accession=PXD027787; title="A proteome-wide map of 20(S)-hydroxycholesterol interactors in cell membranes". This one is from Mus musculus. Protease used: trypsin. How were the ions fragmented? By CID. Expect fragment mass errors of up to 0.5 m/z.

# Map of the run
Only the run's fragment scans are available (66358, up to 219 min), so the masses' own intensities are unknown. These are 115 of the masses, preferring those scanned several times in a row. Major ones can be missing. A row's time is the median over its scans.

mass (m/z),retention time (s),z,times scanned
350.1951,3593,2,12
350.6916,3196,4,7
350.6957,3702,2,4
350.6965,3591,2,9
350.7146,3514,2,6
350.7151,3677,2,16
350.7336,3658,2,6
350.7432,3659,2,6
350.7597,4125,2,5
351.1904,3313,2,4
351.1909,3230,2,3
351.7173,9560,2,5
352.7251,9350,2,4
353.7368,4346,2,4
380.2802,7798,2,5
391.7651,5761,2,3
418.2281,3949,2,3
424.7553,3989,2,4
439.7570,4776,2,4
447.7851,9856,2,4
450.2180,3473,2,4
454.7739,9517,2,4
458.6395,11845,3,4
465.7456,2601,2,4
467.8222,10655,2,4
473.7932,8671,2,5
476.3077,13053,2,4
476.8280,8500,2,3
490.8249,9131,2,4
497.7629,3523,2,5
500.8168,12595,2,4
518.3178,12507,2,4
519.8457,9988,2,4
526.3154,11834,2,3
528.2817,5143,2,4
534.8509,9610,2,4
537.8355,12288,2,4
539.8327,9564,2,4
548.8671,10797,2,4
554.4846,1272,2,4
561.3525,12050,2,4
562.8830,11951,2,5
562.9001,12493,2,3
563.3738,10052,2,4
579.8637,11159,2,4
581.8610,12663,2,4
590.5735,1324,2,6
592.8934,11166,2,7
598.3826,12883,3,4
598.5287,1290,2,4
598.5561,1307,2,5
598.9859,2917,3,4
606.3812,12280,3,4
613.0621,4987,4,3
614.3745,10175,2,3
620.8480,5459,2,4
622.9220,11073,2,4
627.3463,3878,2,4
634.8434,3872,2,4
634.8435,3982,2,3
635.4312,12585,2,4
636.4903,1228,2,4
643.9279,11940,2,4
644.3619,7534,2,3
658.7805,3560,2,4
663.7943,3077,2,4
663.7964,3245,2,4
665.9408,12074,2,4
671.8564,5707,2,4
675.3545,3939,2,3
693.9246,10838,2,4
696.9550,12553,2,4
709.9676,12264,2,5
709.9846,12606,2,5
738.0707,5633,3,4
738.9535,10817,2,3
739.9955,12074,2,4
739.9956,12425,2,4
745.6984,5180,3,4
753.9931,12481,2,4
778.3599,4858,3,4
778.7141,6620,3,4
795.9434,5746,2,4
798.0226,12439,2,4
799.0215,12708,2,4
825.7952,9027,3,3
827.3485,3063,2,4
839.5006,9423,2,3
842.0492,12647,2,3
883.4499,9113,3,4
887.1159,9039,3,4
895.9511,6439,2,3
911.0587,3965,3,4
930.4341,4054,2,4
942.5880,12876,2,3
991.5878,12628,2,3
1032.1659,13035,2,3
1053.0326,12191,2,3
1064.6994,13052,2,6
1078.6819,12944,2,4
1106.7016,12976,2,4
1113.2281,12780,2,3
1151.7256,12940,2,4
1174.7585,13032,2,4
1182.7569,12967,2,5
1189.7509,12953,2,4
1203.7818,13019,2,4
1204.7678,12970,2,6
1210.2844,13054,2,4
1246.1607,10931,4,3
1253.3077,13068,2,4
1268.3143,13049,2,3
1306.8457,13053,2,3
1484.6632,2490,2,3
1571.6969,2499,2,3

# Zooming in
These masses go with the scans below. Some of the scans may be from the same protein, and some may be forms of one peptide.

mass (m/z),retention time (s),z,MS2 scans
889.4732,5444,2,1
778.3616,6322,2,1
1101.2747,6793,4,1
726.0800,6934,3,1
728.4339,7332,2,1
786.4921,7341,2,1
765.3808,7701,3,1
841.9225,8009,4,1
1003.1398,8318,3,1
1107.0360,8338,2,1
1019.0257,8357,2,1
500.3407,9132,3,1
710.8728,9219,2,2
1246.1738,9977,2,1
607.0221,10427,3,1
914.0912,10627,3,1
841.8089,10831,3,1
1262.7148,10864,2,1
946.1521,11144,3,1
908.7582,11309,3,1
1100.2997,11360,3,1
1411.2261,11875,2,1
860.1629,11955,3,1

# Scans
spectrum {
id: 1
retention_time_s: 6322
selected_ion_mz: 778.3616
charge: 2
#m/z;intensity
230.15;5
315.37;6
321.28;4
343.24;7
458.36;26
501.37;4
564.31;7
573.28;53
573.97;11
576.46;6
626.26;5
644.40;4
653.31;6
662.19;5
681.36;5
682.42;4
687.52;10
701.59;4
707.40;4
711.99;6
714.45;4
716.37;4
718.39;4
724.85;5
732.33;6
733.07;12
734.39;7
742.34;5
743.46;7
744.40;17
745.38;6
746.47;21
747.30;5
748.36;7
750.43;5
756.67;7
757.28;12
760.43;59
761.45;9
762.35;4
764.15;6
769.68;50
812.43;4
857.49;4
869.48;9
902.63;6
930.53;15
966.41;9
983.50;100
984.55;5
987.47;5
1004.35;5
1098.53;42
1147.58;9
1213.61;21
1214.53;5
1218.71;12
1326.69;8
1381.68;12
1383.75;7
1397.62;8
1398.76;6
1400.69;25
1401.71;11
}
Matched peaks: 315.37 -> a_1; 321.28 -> y_2-17; 343.24 -> b_1; 458.36 -> b_2; 573.28 -> b_3; 626.26 -> y_5; 687.52 -> b_4; 744.40 -> b_5; 745.38 -> b_5 iso1; 769.68 -> prec-18(2+); 812.43 -> y_6; 869.48 -> y_7; 902.63 -> a_6; 930.53 -> b_6; 966.41 -> y_8-17; 983.50 -> y_8; 984.55 -> y_8 iso1; 987.47 -> b_7; 1098.53 -> y_9; 1147.58 -> b_8; 1213.61 -> y_10; 1214.53 -> y_10 iso1; 1218.71 -> b_9; 1381.68 -> b_10
Peptide: [TMT6plex]-IDDNGWGC[Carbamidomethyl]AYR (confident)
Protein: Ufm1-specific protease 2 (Ufsp2, Q99K23)

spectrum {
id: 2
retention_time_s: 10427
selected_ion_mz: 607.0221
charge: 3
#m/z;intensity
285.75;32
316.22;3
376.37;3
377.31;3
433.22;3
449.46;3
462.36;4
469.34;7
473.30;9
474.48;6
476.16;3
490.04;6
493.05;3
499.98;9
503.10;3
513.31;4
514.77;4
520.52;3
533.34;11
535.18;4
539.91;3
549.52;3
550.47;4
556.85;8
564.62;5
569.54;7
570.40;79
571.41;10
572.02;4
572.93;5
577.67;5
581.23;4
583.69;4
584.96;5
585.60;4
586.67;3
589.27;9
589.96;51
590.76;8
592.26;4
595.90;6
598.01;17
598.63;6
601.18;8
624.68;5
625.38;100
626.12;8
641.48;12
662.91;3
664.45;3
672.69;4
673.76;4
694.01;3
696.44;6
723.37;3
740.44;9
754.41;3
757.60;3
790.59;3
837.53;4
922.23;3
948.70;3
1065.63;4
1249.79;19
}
Matched peaks: 285.75 -> y_3(2+); 316.22 -> a_2; 376.37 -> y_1; 469.34 -> b_7(2+); 473.30 -> y_2; 533.34 -> b_8(2+); 570.40 -> y_3; 571.41 -> y_3 iso1; 589.96 -> b_9(2+); 625.38 -> b_10(2+); 641.48 -> y_4; 754.41 -> y_5; 790.59 -> b_6; 1065.63 -> b_8; 1249.79 -> b_10
Peptide: [TMT6plex]-GGFDLAFQLAPPK[TMT6plex] (confident)
Protein: Ufm1-specific protease 2 (Ufsp2, Q99K23)

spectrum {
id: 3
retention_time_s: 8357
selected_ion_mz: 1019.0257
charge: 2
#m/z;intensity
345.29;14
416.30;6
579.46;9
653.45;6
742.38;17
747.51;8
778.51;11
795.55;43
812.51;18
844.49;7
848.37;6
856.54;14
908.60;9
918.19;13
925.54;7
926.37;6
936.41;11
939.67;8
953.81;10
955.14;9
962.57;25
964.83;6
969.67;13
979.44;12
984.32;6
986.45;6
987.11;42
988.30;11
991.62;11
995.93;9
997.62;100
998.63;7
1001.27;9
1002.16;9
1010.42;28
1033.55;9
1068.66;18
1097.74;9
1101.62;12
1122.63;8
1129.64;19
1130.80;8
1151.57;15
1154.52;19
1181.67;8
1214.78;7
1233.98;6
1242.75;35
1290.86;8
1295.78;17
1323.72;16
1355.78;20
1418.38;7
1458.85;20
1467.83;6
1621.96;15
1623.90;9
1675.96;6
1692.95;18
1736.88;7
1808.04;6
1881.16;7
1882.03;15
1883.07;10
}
Matched peaks: 345.29 -> b_1; 416.30 -> b_2; 579.46 -> b_3; 742.38 -> b_4; 778.51 -> y_7-17; 795.55 -> y_7; 812.51 -> b_11(2+); 856.54 -> b_5; 908.60 -> y_8; 918.19 -> b_13(2+); 953.81 -> b_14(2+); 969.67 -> b_6; 1010.42 -> prec-18(2+); 1068.66 -> y_9; 1101.62 -> a_7; 1129.64 -> b_7; 1130.80 -> b_7 iso1; 1181.67 -> y_10; 1214.78 -> a_8; 1242.75 -> b_8; 1295.78 -> y_11; 1458.85 -> y_12; 1467.83 -> b_10; 1621.96 -> y_13; 1623.90 -> b_11; 1675.96 -> y_14-17; 1692.95 -> y_14
Peptide: [TMT6plex]-DAYYNLC[Carbamidomethyl]LPQRPNAL (confident)
Protein: Ufm1-specific protease 2 (Ufsp2, Q99K23)

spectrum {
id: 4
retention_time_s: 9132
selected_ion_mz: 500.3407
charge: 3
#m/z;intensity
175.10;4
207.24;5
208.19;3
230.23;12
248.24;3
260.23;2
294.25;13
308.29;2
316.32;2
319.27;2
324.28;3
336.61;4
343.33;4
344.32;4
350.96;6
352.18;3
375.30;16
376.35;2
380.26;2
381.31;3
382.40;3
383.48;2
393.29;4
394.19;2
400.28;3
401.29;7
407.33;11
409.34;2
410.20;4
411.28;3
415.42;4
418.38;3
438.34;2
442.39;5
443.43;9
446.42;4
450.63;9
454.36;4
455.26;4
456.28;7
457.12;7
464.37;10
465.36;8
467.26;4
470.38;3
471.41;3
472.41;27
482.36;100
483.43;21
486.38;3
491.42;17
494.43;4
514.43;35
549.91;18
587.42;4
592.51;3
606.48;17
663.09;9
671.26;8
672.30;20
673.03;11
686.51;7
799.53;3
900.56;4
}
Matched peaks: 175.10 -> y_1; 294.25 -> y_5(2+) or b_1(2+); 400.28 -> y_7(2+); 401.29 -> y_3; 407.33 -> b_3(2+); 472.41 -> y_4; 514.43 -> b_5(2+); 549.91 -> b_6(2+); 606.48 -> b_7(2+); 663.09 -> b_8(2+); 686.51 -> y_6; 799.53 -> y_7
Peptide: [TMT6plex]-K[TMT6plex]LLVDAILR (confident)
Protein: Ufm1-specific protease 2 (Ufsp2, Q99K23)

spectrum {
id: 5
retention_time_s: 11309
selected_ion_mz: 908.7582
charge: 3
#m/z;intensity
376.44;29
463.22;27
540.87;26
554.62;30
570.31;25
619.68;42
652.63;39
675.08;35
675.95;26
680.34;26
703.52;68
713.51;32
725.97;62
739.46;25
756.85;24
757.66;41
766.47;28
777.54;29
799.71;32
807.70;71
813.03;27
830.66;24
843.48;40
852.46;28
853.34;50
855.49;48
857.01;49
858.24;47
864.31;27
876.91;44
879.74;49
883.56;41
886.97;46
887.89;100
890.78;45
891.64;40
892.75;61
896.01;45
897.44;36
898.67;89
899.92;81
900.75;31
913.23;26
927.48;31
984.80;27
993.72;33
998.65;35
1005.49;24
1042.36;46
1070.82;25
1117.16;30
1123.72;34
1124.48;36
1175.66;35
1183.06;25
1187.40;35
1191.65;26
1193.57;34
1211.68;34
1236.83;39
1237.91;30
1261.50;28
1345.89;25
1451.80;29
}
Matched peaks: 376.44 -> y_1; 463.22 -> y_2; 703.52 -> y_9(2+); 725.97 -> b_10(2+); 739.46 -> y_4; 799.71 -> b_11(2+); 864.31 -> b_12(2+); 913.23 -> b_13(2+); 993.72 -> b_14(2+); 998.65 -> y_6
Peptide: [TMT6plex]-FAFTTEDYDMFEVC[Carbamidomethyl]FESK[TMT6plex] (probable)
Protein: Transmembrane emp24 domain-containing protein 10 (Tmed10, Q9D1D4)

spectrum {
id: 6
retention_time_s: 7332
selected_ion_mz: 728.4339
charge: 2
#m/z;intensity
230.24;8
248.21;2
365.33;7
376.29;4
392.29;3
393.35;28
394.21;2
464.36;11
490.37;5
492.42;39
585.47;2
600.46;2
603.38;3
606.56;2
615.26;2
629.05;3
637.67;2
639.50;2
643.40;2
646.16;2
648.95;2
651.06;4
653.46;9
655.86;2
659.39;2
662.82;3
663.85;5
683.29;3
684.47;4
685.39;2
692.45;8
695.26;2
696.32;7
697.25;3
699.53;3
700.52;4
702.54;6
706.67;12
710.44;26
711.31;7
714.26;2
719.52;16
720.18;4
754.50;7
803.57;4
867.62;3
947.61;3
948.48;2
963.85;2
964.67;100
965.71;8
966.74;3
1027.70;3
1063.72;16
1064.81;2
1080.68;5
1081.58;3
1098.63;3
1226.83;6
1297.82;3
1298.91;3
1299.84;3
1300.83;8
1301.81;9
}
Matched peaks: 365.33 -> a_1; 376.29 -> y_1; 393.35 -> b_1; 394.21 -> b_1 iso1; 464.36 -> a_2; 490.37 -> y_2; 492.42 -> b_2; 653.46 -> y_3; 684.47 -> b_4-18; 702.54 -> b_4; 719.52 -> prec-18(2+); 754.50 -> y_4; 803.57 -> b_5; 867.62 -> y_5; 947.61 -> y_6-17; 964.67 -> y_6; 965.71 -> y_6 iso1; 1063.72 -> y_7; 1064.81 -> y_7 iso1; 1080.68 -> b_7; 1081.58 -> b_7 iso1
Peptide: [TMT6plex]-YVPLTYNK[TMT6plex] (confident)
Protein: Sodium- and chloride-dependent taurine transporter (Slc6a6, O35316)

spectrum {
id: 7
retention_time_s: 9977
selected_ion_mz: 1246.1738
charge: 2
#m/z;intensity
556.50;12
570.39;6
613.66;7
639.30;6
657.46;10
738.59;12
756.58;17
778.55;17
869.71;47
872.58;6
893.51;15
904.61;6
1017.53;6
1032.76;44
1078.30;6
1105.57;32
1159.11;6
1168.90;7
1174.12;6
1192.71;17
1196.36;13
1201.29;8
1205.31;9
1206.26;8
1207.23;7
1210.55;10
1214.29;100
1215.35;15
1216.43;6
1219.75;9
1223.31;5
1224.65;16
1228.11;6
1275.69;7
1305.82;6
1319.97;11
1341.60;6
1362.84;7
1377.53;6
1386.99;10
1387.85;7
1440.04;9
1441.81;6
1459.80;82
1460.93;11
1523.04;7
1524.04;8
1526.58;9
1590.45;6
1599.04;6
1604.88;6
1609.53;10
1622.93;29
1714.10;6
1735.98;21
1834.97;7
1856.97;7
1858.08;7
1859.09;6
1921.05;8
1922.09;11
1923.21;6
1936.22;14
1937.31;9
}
Matched peaks: 556.50 -> b_3; 657.46 -> b_4; 738.59 -> b_5-18; 756.58 -> b_5; 778.55 -> y_6; 869.71 -> b_6; 893.51 -> y_7; 1032.76 -> b_7; 1105.57 -> y_9; 1275.69 -> y_11; 1362.84 -> y_12; 1386.99 -> b_11; 1387.85 -> b_11 iso1; 1441.81 -> y_13-18; 1459.80 -> y_13; 1460.93 -> y_13 iso1; 1599.04 -> b_13; 1604.88 -> y_14-18; 1622.93 -> y_14; 1714.10 -> b_14; 1735.98 -> y_15; 1834.97 -> y_16; 1936.22 -> y_17; 1937.31 -> y_17 iso1
Peptide: [TMT6plex]-NLVTVLYPSGIPDDQLQAYR (confident)
Protein: Ufm1-specific protease 2 (Ufsp2, Q99K23)

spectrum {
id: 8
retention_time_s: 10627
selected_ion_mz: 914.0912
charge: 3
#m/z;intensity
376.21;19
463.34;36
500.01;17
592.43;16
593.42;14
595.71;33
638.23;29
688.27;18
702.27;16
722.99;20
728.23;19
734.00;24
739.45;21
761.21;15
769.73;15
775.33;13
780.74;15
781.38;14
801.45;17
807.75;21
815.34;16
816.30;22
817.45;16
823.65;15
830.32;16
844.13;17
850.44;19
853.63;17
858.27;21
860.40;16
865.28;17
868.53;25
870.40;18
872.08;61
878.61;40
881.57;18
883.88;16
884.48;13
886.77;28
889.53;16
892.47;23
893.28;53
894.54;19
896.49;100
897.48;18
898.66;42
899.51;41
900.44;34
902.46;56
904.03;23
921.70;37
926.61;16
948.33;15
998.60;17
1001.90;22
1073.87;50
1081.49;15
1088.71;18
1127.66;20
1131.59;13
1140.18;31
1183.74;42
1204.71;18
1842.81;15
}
Relative to scan 5, the neutral mass is about 16.00 Da heavier. Shared peaks include that scan's y_1, y_2, y_4 and y_6. Moved by the same mass, divided by the ion's charge: that scan's b_10(2+) to 734.00, b_11(2+) to 807.75, b_12(2+) to 872.08, b_13(2+) to 921.70, b_14(2+) to 1001.90.
Matched peaks: 376.21 -> y_1; 463.34 -> y_2; 500.01 -> y_6(2+); 592.43 -> y_3; 734.00 -> b_10(2+); 739.45 -> y_4; 807.75 -> b_11(2+); 850.44 -> y_11(2+); 872.08 -> b_12(2+); 881.57 -> y_5-18; 921.70 -> b_13(2+); 926.61 -> b_6; 998.60 -> y_6; 1001.90 -> b_14(2+); 1073.87 -> y_15(2+); 1127.66 -> y_7; 1204.71 -> b_8
Peptide: [TMT6plex]-FAFTTEDYDM[Oxidation]FEVC[Carbamidomethyl]FESK[TMT6plex] (confident)
Protein: Transmembrane emp24 domain-containing protein 10 (Tmed10, Q9D1D4)

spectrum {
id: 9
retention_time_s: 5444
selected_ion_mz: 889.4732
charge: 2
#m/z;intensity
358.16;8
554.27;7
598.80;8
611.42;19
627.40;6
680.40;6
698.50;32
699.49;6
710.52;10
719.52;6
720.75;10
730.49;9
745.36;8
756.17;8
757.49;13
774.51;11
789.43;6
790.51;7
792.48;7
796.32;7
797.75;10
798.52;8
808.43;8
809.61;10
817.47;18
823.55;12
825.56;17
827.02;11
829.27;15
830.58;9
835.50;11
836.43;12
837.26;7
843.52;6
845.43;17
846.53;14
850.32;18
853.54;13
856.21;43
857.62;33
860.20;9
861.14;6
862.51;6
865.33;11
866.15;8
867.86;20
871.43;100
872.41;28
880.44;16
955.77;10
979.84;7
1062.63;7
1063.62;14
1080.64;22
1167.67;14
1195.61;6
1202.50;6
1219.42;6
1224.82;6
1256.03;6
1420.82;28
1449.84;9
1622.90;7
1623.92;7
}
Matched peaks: 358.16 -> b_2; 554.27 -> y_6; 611.42 -> y_7; 680.40 -> b_5-18; 698.50 -> b_5; 699.49 -> b_5 iso1; 710.52 -> y_8; 808.43 -> b_6-18; 809.61 -> b_6-17; 823.55 -> y_9; 880.44 -> prec-18(2+); 1062.63 -> y_11-18; 1063.62 -> y_11-17; 1080.64 -> y_11; 1167.67 -> b_9; 1195.61 -> y_12; 1224.82 -> b_10; 1420.82 -> y_14; 1449.84 -> b_13
Peptide: [TMT6plex]-GAPQDQELVGPGAPGR (confident)
Protein: Motile sperm domain-containing protein 3 (Mospd3, Q8BGG6)

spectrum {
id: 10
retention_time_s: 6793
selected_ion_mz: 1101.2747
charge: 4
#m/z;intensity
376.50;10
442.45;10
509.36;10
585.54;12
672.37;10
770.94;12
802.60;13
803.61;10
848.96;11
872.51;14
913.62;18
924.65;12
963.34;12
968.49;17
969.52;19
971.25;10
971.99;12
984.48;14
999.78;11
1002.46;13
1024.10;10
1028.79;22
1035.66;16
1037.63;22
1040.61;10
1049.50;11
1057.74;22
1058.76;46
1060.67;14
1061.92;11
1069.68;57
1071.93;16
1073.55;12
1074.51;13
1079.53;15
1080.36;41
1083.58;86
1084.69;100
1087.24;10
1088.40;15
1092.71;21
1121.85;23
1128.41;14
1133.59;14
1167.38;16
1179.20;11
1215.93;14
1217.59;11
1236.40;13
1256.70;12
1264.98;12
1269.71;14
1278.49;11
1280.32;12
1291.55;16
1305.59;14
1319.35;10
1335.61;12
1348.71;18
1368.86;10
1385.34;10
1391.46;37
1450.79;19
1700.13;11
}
Matched peaks: none made
Peptide: no reliable match

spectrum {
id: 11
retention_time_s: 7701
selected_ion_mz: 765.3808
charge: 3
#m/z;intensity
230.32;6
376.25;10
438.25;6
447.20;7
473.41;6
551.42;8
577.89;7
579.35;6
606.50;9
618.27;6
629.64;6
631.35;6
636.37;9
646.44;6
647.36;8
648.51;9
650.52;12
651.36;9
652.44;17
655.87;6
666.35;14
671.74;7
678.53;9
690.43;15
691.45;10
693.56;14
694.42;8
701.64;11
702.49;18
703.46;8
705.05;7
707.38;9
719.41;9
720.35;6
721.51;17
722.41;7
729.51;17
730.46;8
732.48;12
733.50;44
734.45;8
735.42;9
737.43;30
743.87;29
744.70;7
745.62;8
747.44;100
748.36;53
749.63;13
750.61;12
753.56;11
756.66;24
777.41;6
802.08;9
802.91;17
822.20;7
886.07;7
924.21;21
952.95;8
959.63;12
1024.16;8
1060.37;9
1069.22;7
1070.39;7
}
Matched peaks: none made
Peptide: unassigned

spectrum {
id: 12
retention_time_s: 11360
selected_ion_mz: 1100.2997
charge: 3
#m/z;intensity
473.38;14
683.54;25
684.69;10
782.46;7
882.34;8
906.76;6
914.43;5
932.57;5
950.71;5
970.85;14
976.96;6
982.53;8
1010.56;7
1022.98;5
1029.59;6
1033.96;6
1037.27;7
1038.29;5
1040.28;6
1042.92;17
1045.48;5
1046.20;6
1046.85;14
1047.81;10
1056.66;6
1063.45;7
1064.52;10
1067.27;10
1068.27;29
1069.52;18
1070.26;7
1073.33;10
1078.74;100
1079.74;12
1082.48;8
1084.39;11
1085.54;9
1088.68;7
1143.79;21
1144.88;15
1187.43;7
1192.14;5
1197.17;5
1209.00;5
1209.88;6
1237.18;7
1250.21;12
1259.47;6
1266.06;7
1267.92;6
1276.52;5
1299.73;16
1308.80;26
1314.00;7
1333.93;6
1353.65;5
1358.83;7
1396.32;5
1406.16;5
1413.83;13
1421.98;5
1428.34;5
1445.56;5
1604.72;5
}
Matched peaks: 473.38 -> y_2; 683.54 -> y_4; 684.69 -> y_4 iso1; 782.46 -> y_5; 970.85 -> b_13(2+); 1042.92 -> b_15(2+); 1046.85 -> y_7; 1047.81 -> y_7 iso1; 1069.52 -> b_16-18(2+) or b_16-17(2+); 1143.79 -> y_8; 1144.88 -> y_8 iso1
Peptide: [TMT6plex]-TIPYSDK[TMT6plex]LFGM[Oxidation]VLGSAPYTVPLPK[TMT6plex] selected as M+1 (probable)
Protein: MICOS complex subunit Mic60 (Immt, Q8CAQ8)

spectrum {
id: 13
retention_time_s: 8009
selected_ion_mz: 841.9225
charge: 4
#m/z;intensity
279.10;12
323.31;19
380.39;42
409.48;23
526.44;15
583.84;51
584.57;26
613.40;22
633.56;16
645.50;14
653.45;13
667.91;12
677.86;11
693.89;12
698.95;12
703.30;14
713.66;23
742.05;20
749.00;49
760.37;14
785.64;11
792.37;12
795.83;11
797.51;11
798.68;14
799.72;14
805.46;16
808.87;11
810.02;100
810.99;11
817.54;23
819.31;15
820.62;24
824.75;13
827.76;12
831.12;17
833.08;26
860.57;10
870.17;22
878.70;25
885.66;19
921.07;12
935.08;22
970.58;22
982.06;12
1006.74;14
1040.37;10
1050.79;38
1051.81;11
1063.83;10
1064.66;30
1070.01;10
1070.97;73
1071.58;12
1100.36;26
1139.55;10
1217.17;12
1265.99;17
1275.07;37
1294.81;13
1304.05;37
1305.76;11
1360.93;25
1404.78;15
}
Matched peaks: 380.39 -> b_3(2+); 409.48 -> y_5(2+); 526.44 -> b_5(2+); 583.84 -> b_6(2+); 633.56 -> b_7(2+); 645.50 -> y_3; 713.66 -> b_8(2+); 742.05 -> y_10(2+); 749.00 -> b_9(2+); 760.37 -> y_4; 798.68 -> y_11(2+); 805.46 -> b_10(2+); 817.54 -> y_5; 860.57 -> a_4; 878.70 -> y_12(2+); 885.66 -> b_11(2+); 935.08 -> y_13(2+); 970.58 -> y_14(2+); 1006.74 -> b_13(2+); 1050.79 -> y_15(2+); 1064.66 -> b_21(3+); 1070.97 -> b_14(2+); 1100.36 -> y_16(2+); 1217.17 -> b_16(2+); 1275.07 -> b_17(2+); 1304.05 -> y_19(2+); 1360.93 -> b_19(2+) or y_20(2+)
Peptide: [TMT6plex]-K[TMT6plex]GDEYDVC[Carbamidomethyl]AIC[Carbamidomethyl]LEEYEDGDK[TMT6plex]LR (confident)
Protein: E3 ubiquitin-protein ligase RNF13 (Rnf13, O54965)

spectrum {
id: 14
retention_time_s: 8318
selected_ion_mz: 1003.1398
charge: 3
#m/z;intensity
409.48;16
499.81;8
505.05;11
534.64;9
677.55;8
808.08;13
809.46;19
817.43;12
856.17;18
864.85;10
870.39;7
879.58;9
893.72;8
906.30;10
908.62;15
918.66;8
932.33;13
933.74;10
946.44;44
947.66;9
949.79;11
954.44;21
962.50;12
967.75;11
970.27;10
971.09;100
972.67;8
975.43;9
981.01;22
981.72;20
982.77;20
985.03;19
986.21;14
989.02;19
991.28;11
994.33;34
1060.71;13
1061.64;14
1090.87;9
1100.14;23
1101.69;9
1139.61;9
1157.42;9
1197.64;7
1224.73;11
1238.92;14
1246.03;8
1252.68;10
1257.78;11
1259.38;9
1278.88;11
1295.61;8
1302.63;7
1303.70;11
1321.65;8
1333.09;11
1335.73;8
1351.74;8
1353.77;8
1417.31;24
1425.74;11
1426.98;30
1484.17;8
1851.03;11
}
Against scan 13, the neutral mass is about 357.26 Da lighter. The peaks in common include that scan's y_5, y_5(2+), y_16(2+) and y_19(2+).
Matched peaks: 409.48 -> y_5(2+); 677.55 -> y_9(2+); 809.46 -> b_5; 817.43 -> y_5; 870.39 -> y_12-17(2+); 908.62 -> b_6; 1061.64 -> y_7; 1100.14 -> y_16(2+); 1139.61 -> b_8; 1157.42 -> y_17(2+); 1224.73 -> y_8; 1252.68 -> b_9; 1303.70 -> y_19(2+); 1335.73 -> y_9-18; 1351.74 -> b_19-18(2+); 1353.77 -> y_9; 1417.31 -> b_20(2+)
Peptide: [TMT6plex]-GDEYDVC[Carbamidomethyl]AIC[Carbamidomethyl]LEEYEDGDK[TMT6plex]LR (confident)
Protein: E3 ubiquitin-protein ligase RNF13 (Rnf13, O54965)

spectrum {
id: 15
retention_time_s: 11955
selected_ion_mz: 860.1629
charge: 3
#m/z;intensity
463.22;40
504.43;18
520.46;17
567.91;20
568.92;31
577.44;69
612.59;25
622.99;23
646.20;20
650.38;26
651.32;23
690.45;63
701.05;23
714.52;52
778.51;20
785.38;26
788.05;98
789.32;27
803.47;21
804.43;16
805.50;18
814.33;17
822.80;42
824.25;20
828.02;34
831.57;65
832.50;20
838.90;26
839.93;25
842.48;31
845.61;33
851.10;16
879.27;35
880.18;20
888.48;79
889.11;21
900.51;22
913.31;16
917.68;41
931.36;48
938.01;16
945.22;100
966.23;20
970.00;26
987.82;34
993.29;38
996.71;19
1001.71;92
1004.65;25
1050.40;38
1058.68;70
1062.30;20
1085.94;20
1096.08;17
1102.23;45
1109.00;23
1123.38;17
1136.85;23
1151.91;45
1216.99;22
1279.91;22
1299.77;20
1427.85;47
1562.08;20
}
Matched peaks: 463.22 -> y_2; 568.92 -> b_8(2+); 577.44 -> y_3; 650.38 -> b_9(2+); 690.45 -> y_4; 714.52 -> b_10(2+); 778.51 -> y_11(2+); 788.05 -> b_11(2+); 803.47 -> y_5; 814.33 -> y_12(2+); 831.57 -> b_12(2+); 888.48 -> b_13(2+); 900.51 -> y_6-17; 917.68 -> y_6; 945.22 -> b_14(2+); 1001.71 -> b_15(2+); 1004.65 -> y_7; 1058.68 -> b_16(2+); 1102.23 -> b_17(2+); 1136.85 -> b_8; 1151.91 -> y_8; 1279.91 -> y_9; 1299.77 -> b_9; 1427.85 -> b_10
Peptide: [TMT6plex]-RPIVEQALYQFSNLLNSK[TMT6plex] (confident)
Protein: Plexin-B2 (Plxnb2, B2RXS4)

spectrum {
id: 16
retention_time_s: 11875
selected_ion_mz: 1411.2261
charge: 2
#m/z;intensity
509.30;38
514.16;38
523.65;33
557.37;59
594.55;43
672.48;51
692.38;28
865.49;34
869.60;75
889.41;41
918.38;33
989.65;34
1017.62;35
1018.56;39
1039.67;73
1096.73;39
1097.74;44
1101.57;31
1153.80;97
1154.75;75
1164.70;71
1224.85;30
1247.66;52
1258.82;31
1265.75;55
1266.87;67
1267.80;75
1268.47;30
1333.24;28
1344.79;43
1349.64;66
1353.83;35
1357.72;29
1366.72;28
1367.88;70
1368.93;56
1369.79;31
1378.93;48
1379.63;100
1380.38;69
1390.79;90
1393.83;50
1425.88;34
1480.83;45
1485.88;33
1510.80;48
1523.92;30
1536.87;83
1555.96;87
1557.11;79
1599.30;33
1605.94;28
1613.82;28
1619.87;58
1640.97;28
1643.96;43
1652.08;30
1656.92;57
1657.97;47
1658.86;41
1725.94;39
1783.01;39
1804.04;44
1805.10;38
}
Matched peaks: 557.37 -> b_3; 594.55 -> y_3; 672.48 -> b_4; 869.60 -> y_5; 889.41 -> b_6; 1017.62 -> b_8; 1039.67 -> y_7; 1096.73 -> y_8; 1153.80 -> y_9; 1154.75 -> y_9 iso1; 1164.70 -> b_9; 1247.66 -> b_10-18; 1265.75 -> b_10; 1266.87 -> y_10; 1367.88 -> y_11; 1368.93 -> y_11 iso1; 1555.96 -> y_13; 1557.11 -> y_13 iso1; 1656.92 -> y_14; 1657.97 -> y_14 iso1; 1804.04 -> y_15; 1805.10 -> y_15 iso1
Peptide: [TMT6plex]-IVDDC[Carbamidomethyl]GGAFTMGTIGGGIFQAFK[TMT6plex] selected as M+1 (confident)
Protein: Mitochondrial import inner membrane translocase subunit Tim17-A (Timm17a, Q9Z0V8)

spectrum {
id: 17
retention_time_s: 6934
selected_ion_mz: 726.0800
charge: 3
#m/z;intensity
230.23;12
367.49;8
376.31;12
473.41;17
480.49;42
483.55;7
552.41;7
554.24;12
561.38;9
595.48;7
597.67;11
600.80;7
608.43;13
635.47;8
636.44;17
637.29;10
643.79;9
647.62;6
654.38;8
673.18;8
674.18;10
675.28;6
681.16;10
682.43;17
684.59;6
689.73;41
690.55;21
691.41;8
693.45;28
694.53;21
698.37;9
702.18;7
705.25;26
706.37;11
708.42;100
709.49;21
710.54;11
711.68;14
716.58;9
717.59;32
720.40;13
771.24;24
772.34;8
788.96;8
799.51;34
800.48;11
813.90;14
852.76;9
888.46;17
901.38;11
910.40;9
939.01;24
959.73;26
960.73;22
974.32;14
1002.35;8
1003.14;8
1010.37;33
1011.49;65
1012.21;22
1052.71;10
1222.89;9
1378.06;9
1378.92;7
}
Matched peaks: 367.49 -> y_2(2+); 376.31 -> y_1; 473.41 -> b_3; 480.49 -> y_4(2+); 483.55 -> b_7-18(2+); 554.24 -> y_5(2+); 597.67 -> y_6(2+); 608.43 -> a_4; 636.44 -> b_4; 689.73 -> y_8(2+); 716.58 -> y_2-17; 720.40 -> prec-18(3+); 771.24 -> y_9(2+); 799.51 -> b_5; 800.48 -> b_5 iso1; 852.76 -> y_10(2+); 888.46 -> y_11(2+); 901.38 -> b_12(2+); 939.01 -> y_12(2+); 959.73 -> y_4; 1378.06 -> y_8; 1378.92 -> y_8 iso1
Peptide: [TMT6plex]-ATAYYPSSFPEK[TMT6plex]K[TMT6plex] (confident)
Protein: Transmembrane protein 119 (Tmem119, Q8R138)

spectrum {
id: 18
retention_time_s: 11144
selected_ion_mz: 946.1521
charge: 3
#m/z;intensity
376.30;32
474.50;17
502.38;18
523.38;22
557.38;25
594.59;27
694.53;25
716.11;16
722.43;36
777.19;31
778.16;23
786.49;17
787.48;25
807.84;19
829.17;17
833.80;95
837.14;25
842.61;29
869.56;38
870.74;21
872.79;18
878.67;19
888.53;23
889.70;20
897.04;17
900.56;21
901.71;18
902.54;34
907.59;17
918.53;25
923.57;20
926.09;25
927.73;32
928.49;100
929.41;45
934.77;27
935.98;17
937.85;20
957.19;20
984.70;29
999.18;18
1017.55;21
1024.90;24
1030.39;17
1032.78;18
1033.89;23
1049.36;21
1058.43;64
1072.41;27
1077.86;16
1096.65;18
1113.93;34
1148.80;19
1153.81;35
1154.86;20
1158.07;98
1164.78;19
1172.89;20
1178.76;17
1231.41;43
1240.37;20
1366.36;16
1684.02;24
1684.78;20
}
Matched peaks: 376.30 -> y_1; 523.38 -> y_2; 557.38 -> b_3; 722.43 -> y_4; 786.49 -> y_13(2+); 837.14 -> y_14(2+); 842.61 -> b_14(2+); 869.56 -> y_5; 870.74 -> y_5 iso1; 918.53 -> a_7; 927.73 -> b_17(2+); 984.70 -> b_18(2+); 1017.55 -> b_8; 1058.43 -> b_19(2+); 1096.65 -> y_8; 1148.80 -> b_21-18(2+); 1153.81 -> y_9; 1154.86 -> y_9 iso1; 1231.41 -> b_22(2+)
Peptide: [TMT6plex]-IVDDC[Carbamidomethyl]GGAFTM[Oxidation]GTIGGGIFQAFK[TMT6plex] (confident)
Protein: Mitochondrial import inner membrane translocase subunit Tim17-A (Timm17a, Q9Z0V8)

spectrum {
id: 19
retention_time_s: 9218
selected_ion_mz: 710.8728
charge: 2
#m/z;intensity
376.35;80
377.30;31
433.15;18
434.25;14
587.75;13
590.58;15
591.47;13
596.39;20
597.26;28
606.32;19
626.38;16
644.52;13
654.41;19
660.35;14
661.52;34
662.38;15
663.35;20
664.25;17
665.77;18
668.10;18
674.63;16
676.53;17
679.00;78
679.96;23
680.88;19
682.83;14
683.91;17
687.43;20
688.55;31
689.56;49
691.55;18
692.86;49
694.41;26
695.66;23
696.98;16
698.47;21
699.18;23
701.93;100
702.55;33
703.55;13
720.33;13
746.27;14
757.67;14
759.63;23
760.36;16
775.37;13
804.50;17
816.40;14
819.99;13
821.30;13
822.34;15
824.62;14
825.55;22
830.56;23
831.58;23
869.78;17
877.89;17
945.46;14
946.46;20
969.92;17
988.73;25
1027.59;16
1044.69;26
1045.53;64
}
Matched peaks: none made
Peptide: unknown

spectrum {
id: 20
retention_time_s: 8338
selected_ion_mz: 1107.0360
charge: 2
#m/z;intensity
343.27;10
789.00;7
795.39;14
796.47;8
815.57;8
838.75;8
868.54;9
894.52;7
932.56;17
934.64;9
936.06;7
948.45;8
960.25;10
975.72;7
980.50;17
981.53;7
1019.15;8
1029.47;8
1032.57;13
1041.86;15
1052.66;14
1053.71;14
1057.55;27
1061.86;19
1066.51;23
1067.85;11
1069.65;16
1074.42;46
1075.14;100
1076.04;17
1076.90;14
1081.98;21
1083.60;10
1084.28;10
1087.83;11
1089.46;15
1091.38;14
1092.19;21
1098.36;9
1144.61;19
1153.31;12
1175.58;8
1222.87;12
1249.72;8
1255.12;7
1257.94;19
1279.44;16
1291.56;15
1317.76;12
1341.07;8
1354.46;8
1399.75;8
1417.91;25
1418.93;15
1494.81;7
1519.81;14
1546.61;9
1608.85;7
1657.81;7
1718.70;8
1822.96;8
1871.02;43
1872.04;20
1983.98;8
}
Matched peaks: 343.27 -> b_1; 795.39 -> y_6; 894.52 -> y_7; 936.06 -> y_15(2+); 1041.86 -> a_7; 1052.66 -> b_7-17; 1057.55 -> y_8; 1069.65 -> b_7; 1098.36 -> prec-18(2+); 1144.61 -> y_9; 1399.75 -> y_11-18; 1417.91 -> y_11; 1519.81 -> b_11; 1546.61 -> y_12; 1657.81 -> y_13-17; 1871.02 -> y_15; 1872.04 -> y_15 iso1
Peptide: [TMT6plex]-LPVQEC[Carbamidomethyl]LSYVTC[Carbamidomethyl]AQC[Carbamidomethyl]R (confident)
Protein: Plexin-B2 (Plxnb2, B2RXS4)

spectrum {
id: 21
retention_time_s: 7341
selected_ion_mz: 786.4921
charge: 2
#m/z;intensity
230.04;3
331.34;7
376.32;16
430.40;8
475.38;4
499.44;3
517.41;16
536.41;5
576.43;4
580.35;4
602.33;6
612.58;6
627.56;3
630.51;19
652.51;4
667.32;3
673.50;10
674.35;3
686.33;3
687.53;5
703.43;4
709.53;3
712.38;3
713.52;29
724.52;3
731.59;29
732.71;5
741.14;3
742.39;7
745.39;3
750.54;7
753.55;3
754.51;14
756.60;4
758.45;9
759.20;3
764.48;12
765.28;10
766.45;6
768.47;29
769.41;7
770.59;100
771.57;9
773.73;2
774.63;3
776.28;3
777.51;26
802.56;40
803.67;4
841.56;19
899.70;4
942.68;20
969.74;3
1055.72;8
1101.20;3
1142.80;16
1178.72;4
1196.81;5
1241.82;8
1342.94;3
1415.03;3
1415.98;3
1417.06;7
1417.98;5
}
Matched peaks: 331.34 -> b_1; 376.32 -> y_1; 430.40 -> b_2; 475.38 -> y_2; 499.44 -> b_3-18; 517.41 -> b_3; 576.43 -> y_3; 630.51 -> b_4; 673.50 -> y_4; 674.35 -> y_4 iso1; 713.52 -> b_5-18; 731.59 -> b_5; 732.71 -> b_5 iso1; 753.55 -> y_5-17; 770.59 -> y_5; 771.57 -> y_5 iso1; 774.63 -> a_6; 777.51 -> prec-18(2+); 802.56 -> b_6; 803.67 -> b_6 iso1; 841.56 -> y_6; 899.70 -> b_7; 942.68 -> y_7; 1055.72 -> y_8; 1142.80 -> y_9; 1178.72 -> b_10-18; 1196.81 -> b_10; 1241.82 -> y_10
Peptide: [TMT6plex]-TVSLTAPPTVK[TMT6plex] (confident)
Protein: Cystinosin (Ctns, P57757)

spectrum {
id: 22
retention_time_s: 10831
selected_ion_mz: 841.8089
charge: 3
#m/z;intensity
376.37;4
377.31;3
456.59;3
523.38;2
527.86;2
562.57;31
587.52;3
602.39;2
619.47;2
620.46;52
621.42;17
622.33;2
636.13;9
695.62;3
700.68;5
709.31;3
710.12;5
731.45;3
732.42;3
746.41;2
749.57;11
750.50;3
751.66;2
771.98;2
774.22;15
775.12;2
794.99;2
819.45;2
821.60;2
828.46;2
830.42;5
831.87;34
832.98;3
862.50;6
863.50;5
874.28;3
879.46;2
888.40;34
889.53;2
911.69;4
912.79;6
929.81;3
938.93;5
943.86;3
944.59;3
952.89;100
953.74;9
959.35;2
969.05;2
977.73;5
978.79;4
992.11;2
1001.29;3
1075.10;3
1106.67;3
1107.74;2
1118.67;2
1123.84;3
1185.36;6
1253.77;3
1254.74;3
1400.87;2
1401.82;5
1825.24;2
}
Matched peaks: 376.37 -> y_1; 456.59 -> b_4(2+); 523.38 -> y_2; 562.57 -> b_6(2+); 587.52 -> b_1; 602.39 -> y_3-18; 620.46 -> y_3; 621.42 -> y_3 iso1; 636.13 -> b_7(2+); 731.45 -> y_4-18; 749.57 -> y_4; 750.50 -> y_4 iso1; 774.22 -> b_9(2+); 831.87 -> b_10(2+); 862.50 -> y_5; 888.40 -> b_11(2+); 911.69 -> b_4; 912.79 -> y_13(2+); 952.89 -> b_12(2+); 969.05 -> y_14(2+); 977.73 -> y_6; 992.11 -> b_13-18(2+); 1001.29 -> b_13(2+); 1106.67 -> y_7; 1107.74 -> y_7 iso1; 1123.84 -> b_6; 1253.77 -> y_8; 1254.74 -> y_8 iso1
Peptide: [TMT6plex]-K[TMT6plex]IPNPDFFEDLEPFK[TMT6plex] (confident)
Protein: Calnexin (Canx, P35564)

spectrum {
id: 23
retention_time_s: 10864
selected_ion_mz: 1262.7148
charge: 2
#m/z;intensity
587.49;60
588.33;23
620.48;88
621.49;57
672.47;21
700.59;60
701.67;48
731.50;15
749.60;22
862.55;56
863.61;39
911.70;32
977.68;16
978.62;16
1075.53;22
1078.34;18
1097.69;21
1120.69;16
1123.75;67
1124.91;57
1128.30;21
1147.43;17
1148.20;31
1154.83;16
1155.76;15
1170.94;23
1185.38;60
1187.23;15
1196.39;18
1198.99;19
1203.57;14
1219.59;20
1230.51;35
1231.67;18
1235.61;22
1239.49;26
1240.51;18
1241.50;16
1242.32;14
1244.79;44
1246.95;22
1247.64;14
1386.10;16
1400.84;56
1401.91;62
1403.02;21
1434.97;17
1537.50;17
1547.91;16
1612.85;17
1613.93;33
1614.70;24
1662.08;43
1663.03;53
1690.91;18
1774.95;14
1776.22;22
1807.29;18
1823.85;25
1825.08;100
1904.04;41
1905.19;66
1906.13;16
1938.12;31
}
Matched peaks: 587.49 -> b_1; 588.33 -> b_1 iso1; 620.48 -> y_3; 672.47 -> a_2; 700.59 -> b_2; 731.50 -> y_4-18; 749.60 -> y_4; 862.55 -> y_5; 863.61 -> y_5 iso1; 911.70 -> b_4; 977.68 -> y_6; 1123.75 -> b_6; 1124.91 -> b_6 iso1; 1400.84 -> y_9; 1612.85 -> y_11; 1662.08 -> b_10; 1663.03 -> b_10 iso1; 1774.95 -> b_11; 1823.85 -> y_13; 1904.04 -> b_12
Peptide: [TMT6plex]-K[TMT6plex]IPNPDFFEDLEPFK[TMT6plex] selected as M+1 (confident)
Protein: Calnexin (Canx, P35564)

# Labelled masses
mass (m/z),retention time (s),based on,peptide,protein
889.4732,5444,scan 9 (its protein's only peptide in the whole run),[TMT6plex]-GAPQDQELVGPGAPGR,Mospd3 (rests on one peptide)
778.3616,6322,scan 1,[TMT6plex]-IDDNGWGC[Carbamidomethyl]AYR,Ufsp2
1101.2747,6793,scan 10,no label,-
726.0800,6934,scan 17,[TMT6plex]-ATAYYPSSFPEK[TMT6plex]K[TMT6plex],Tmem119
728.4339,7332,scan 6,[TMT6plex]-YVPLTYNK[TMT6plex],Slc6a6
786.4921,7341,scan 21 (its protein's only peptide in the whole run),[TMT6plex]-TVSLTAPPTVK[TMT6plex],Ctns (rests on one peptide)
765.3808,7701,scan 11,no label,-
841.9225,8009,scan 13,[TMT6plex]-K[TMT6plex]GDEYDVC[Carbamidomethyl]AIC[Carbamidomethyl]LEEYEDGDK[TMT6plex]LR,Rnf13
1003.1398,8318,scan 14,[TMT6plex]-GDEYDVC[Carbamidomethyl]AIC[Carbamidomethyl]LEEYEDGDK[TMT6plex]LR,Rnf13
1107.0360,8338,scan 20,[TMT6plex]-LPVQEC[Carbamidomethyl]LSYVTC[Carbamidomethyl]AQC[Carbamidomethyl]R,Plxnb2
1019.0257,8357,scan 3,[TMT6plex]-DAYYNLC[Carbamidomethyl]LPQRPNAL,Ufsp2
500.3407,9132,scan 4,[TMT6plex]-K[TMT6plex]LLVDAILR,Ufsp2
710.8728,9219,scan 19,no label,-
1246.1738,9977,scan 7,[TMT6plex]-NLVTVLYPSGIPDDQLQAYR,Ufsp2
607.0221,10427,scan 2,[TMT6plex]-GGFDLAFQLAPPK[TMT6plex],Ufsp2
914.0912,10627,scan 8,[TMT6plex]-FAFTTEDYDM[Oxidation]FEVC[Carbamidomethyl]FESK[TMT6plex],Tmed10
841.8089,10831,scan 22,[TMT6plex]-K[TMT6plex]IPNPDFFEDLEPFK[TMT6plex],Canx
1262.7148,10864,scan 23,[TMT6plex]-K[TMT6plex]IPNPDFFEDLEPFK[TMT6plex] selected as M+1,Canx
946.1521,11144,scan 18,[TMT6plex]-IVDDC[Carbamidomethyl]GGAFTM[Oxidation]GTIGGGIFQAFK[TMT6plex],Timm17a
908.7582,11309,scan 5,[TMT6plex]-FAFTTEDYDMFEVC[Carbamidomethyl]FESK[TMT6plex],Tmed10
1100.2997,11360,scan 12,[TMT6plex]-TIPYSDK[TMT6plex]LFGM[Oxidation]VLGSAPYTVPLPK[TMT6plex] selected as M+1,Immt
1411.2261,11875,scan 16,[TMT6plex]-IVDDC[Carbamidomethyl]GGAFTMGTIGGGIFQAFK[TMT6plex] selected as M+1,Timm17a
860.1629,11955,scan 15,[TMT6plex]-RPIVEQALYQFSNLLNSK[TMT6plex],Plxnb2

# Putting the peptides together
- Scans 1, 2, 3, 4 and 7: 5 peptides of Ufm1-specific protease 2 (Ufsp2, Q99K23). These scans cover residues 9-21, 159-167, 200-219, 287-297 and 447-461 of its 461 residues.
- Scans 13 and 14: 2 peptides of E3 ubiquitin-protein ligase RNF13 (Rnf13, O54965). These scans cover residues 233-254 of its 381 residues.
- Scans 15 and 20: 2 peptides of Plexin-B2 (Plxnb2, B2RXS4). These scans cover residues 466-481 and 1313-1330 of its 1842 residues.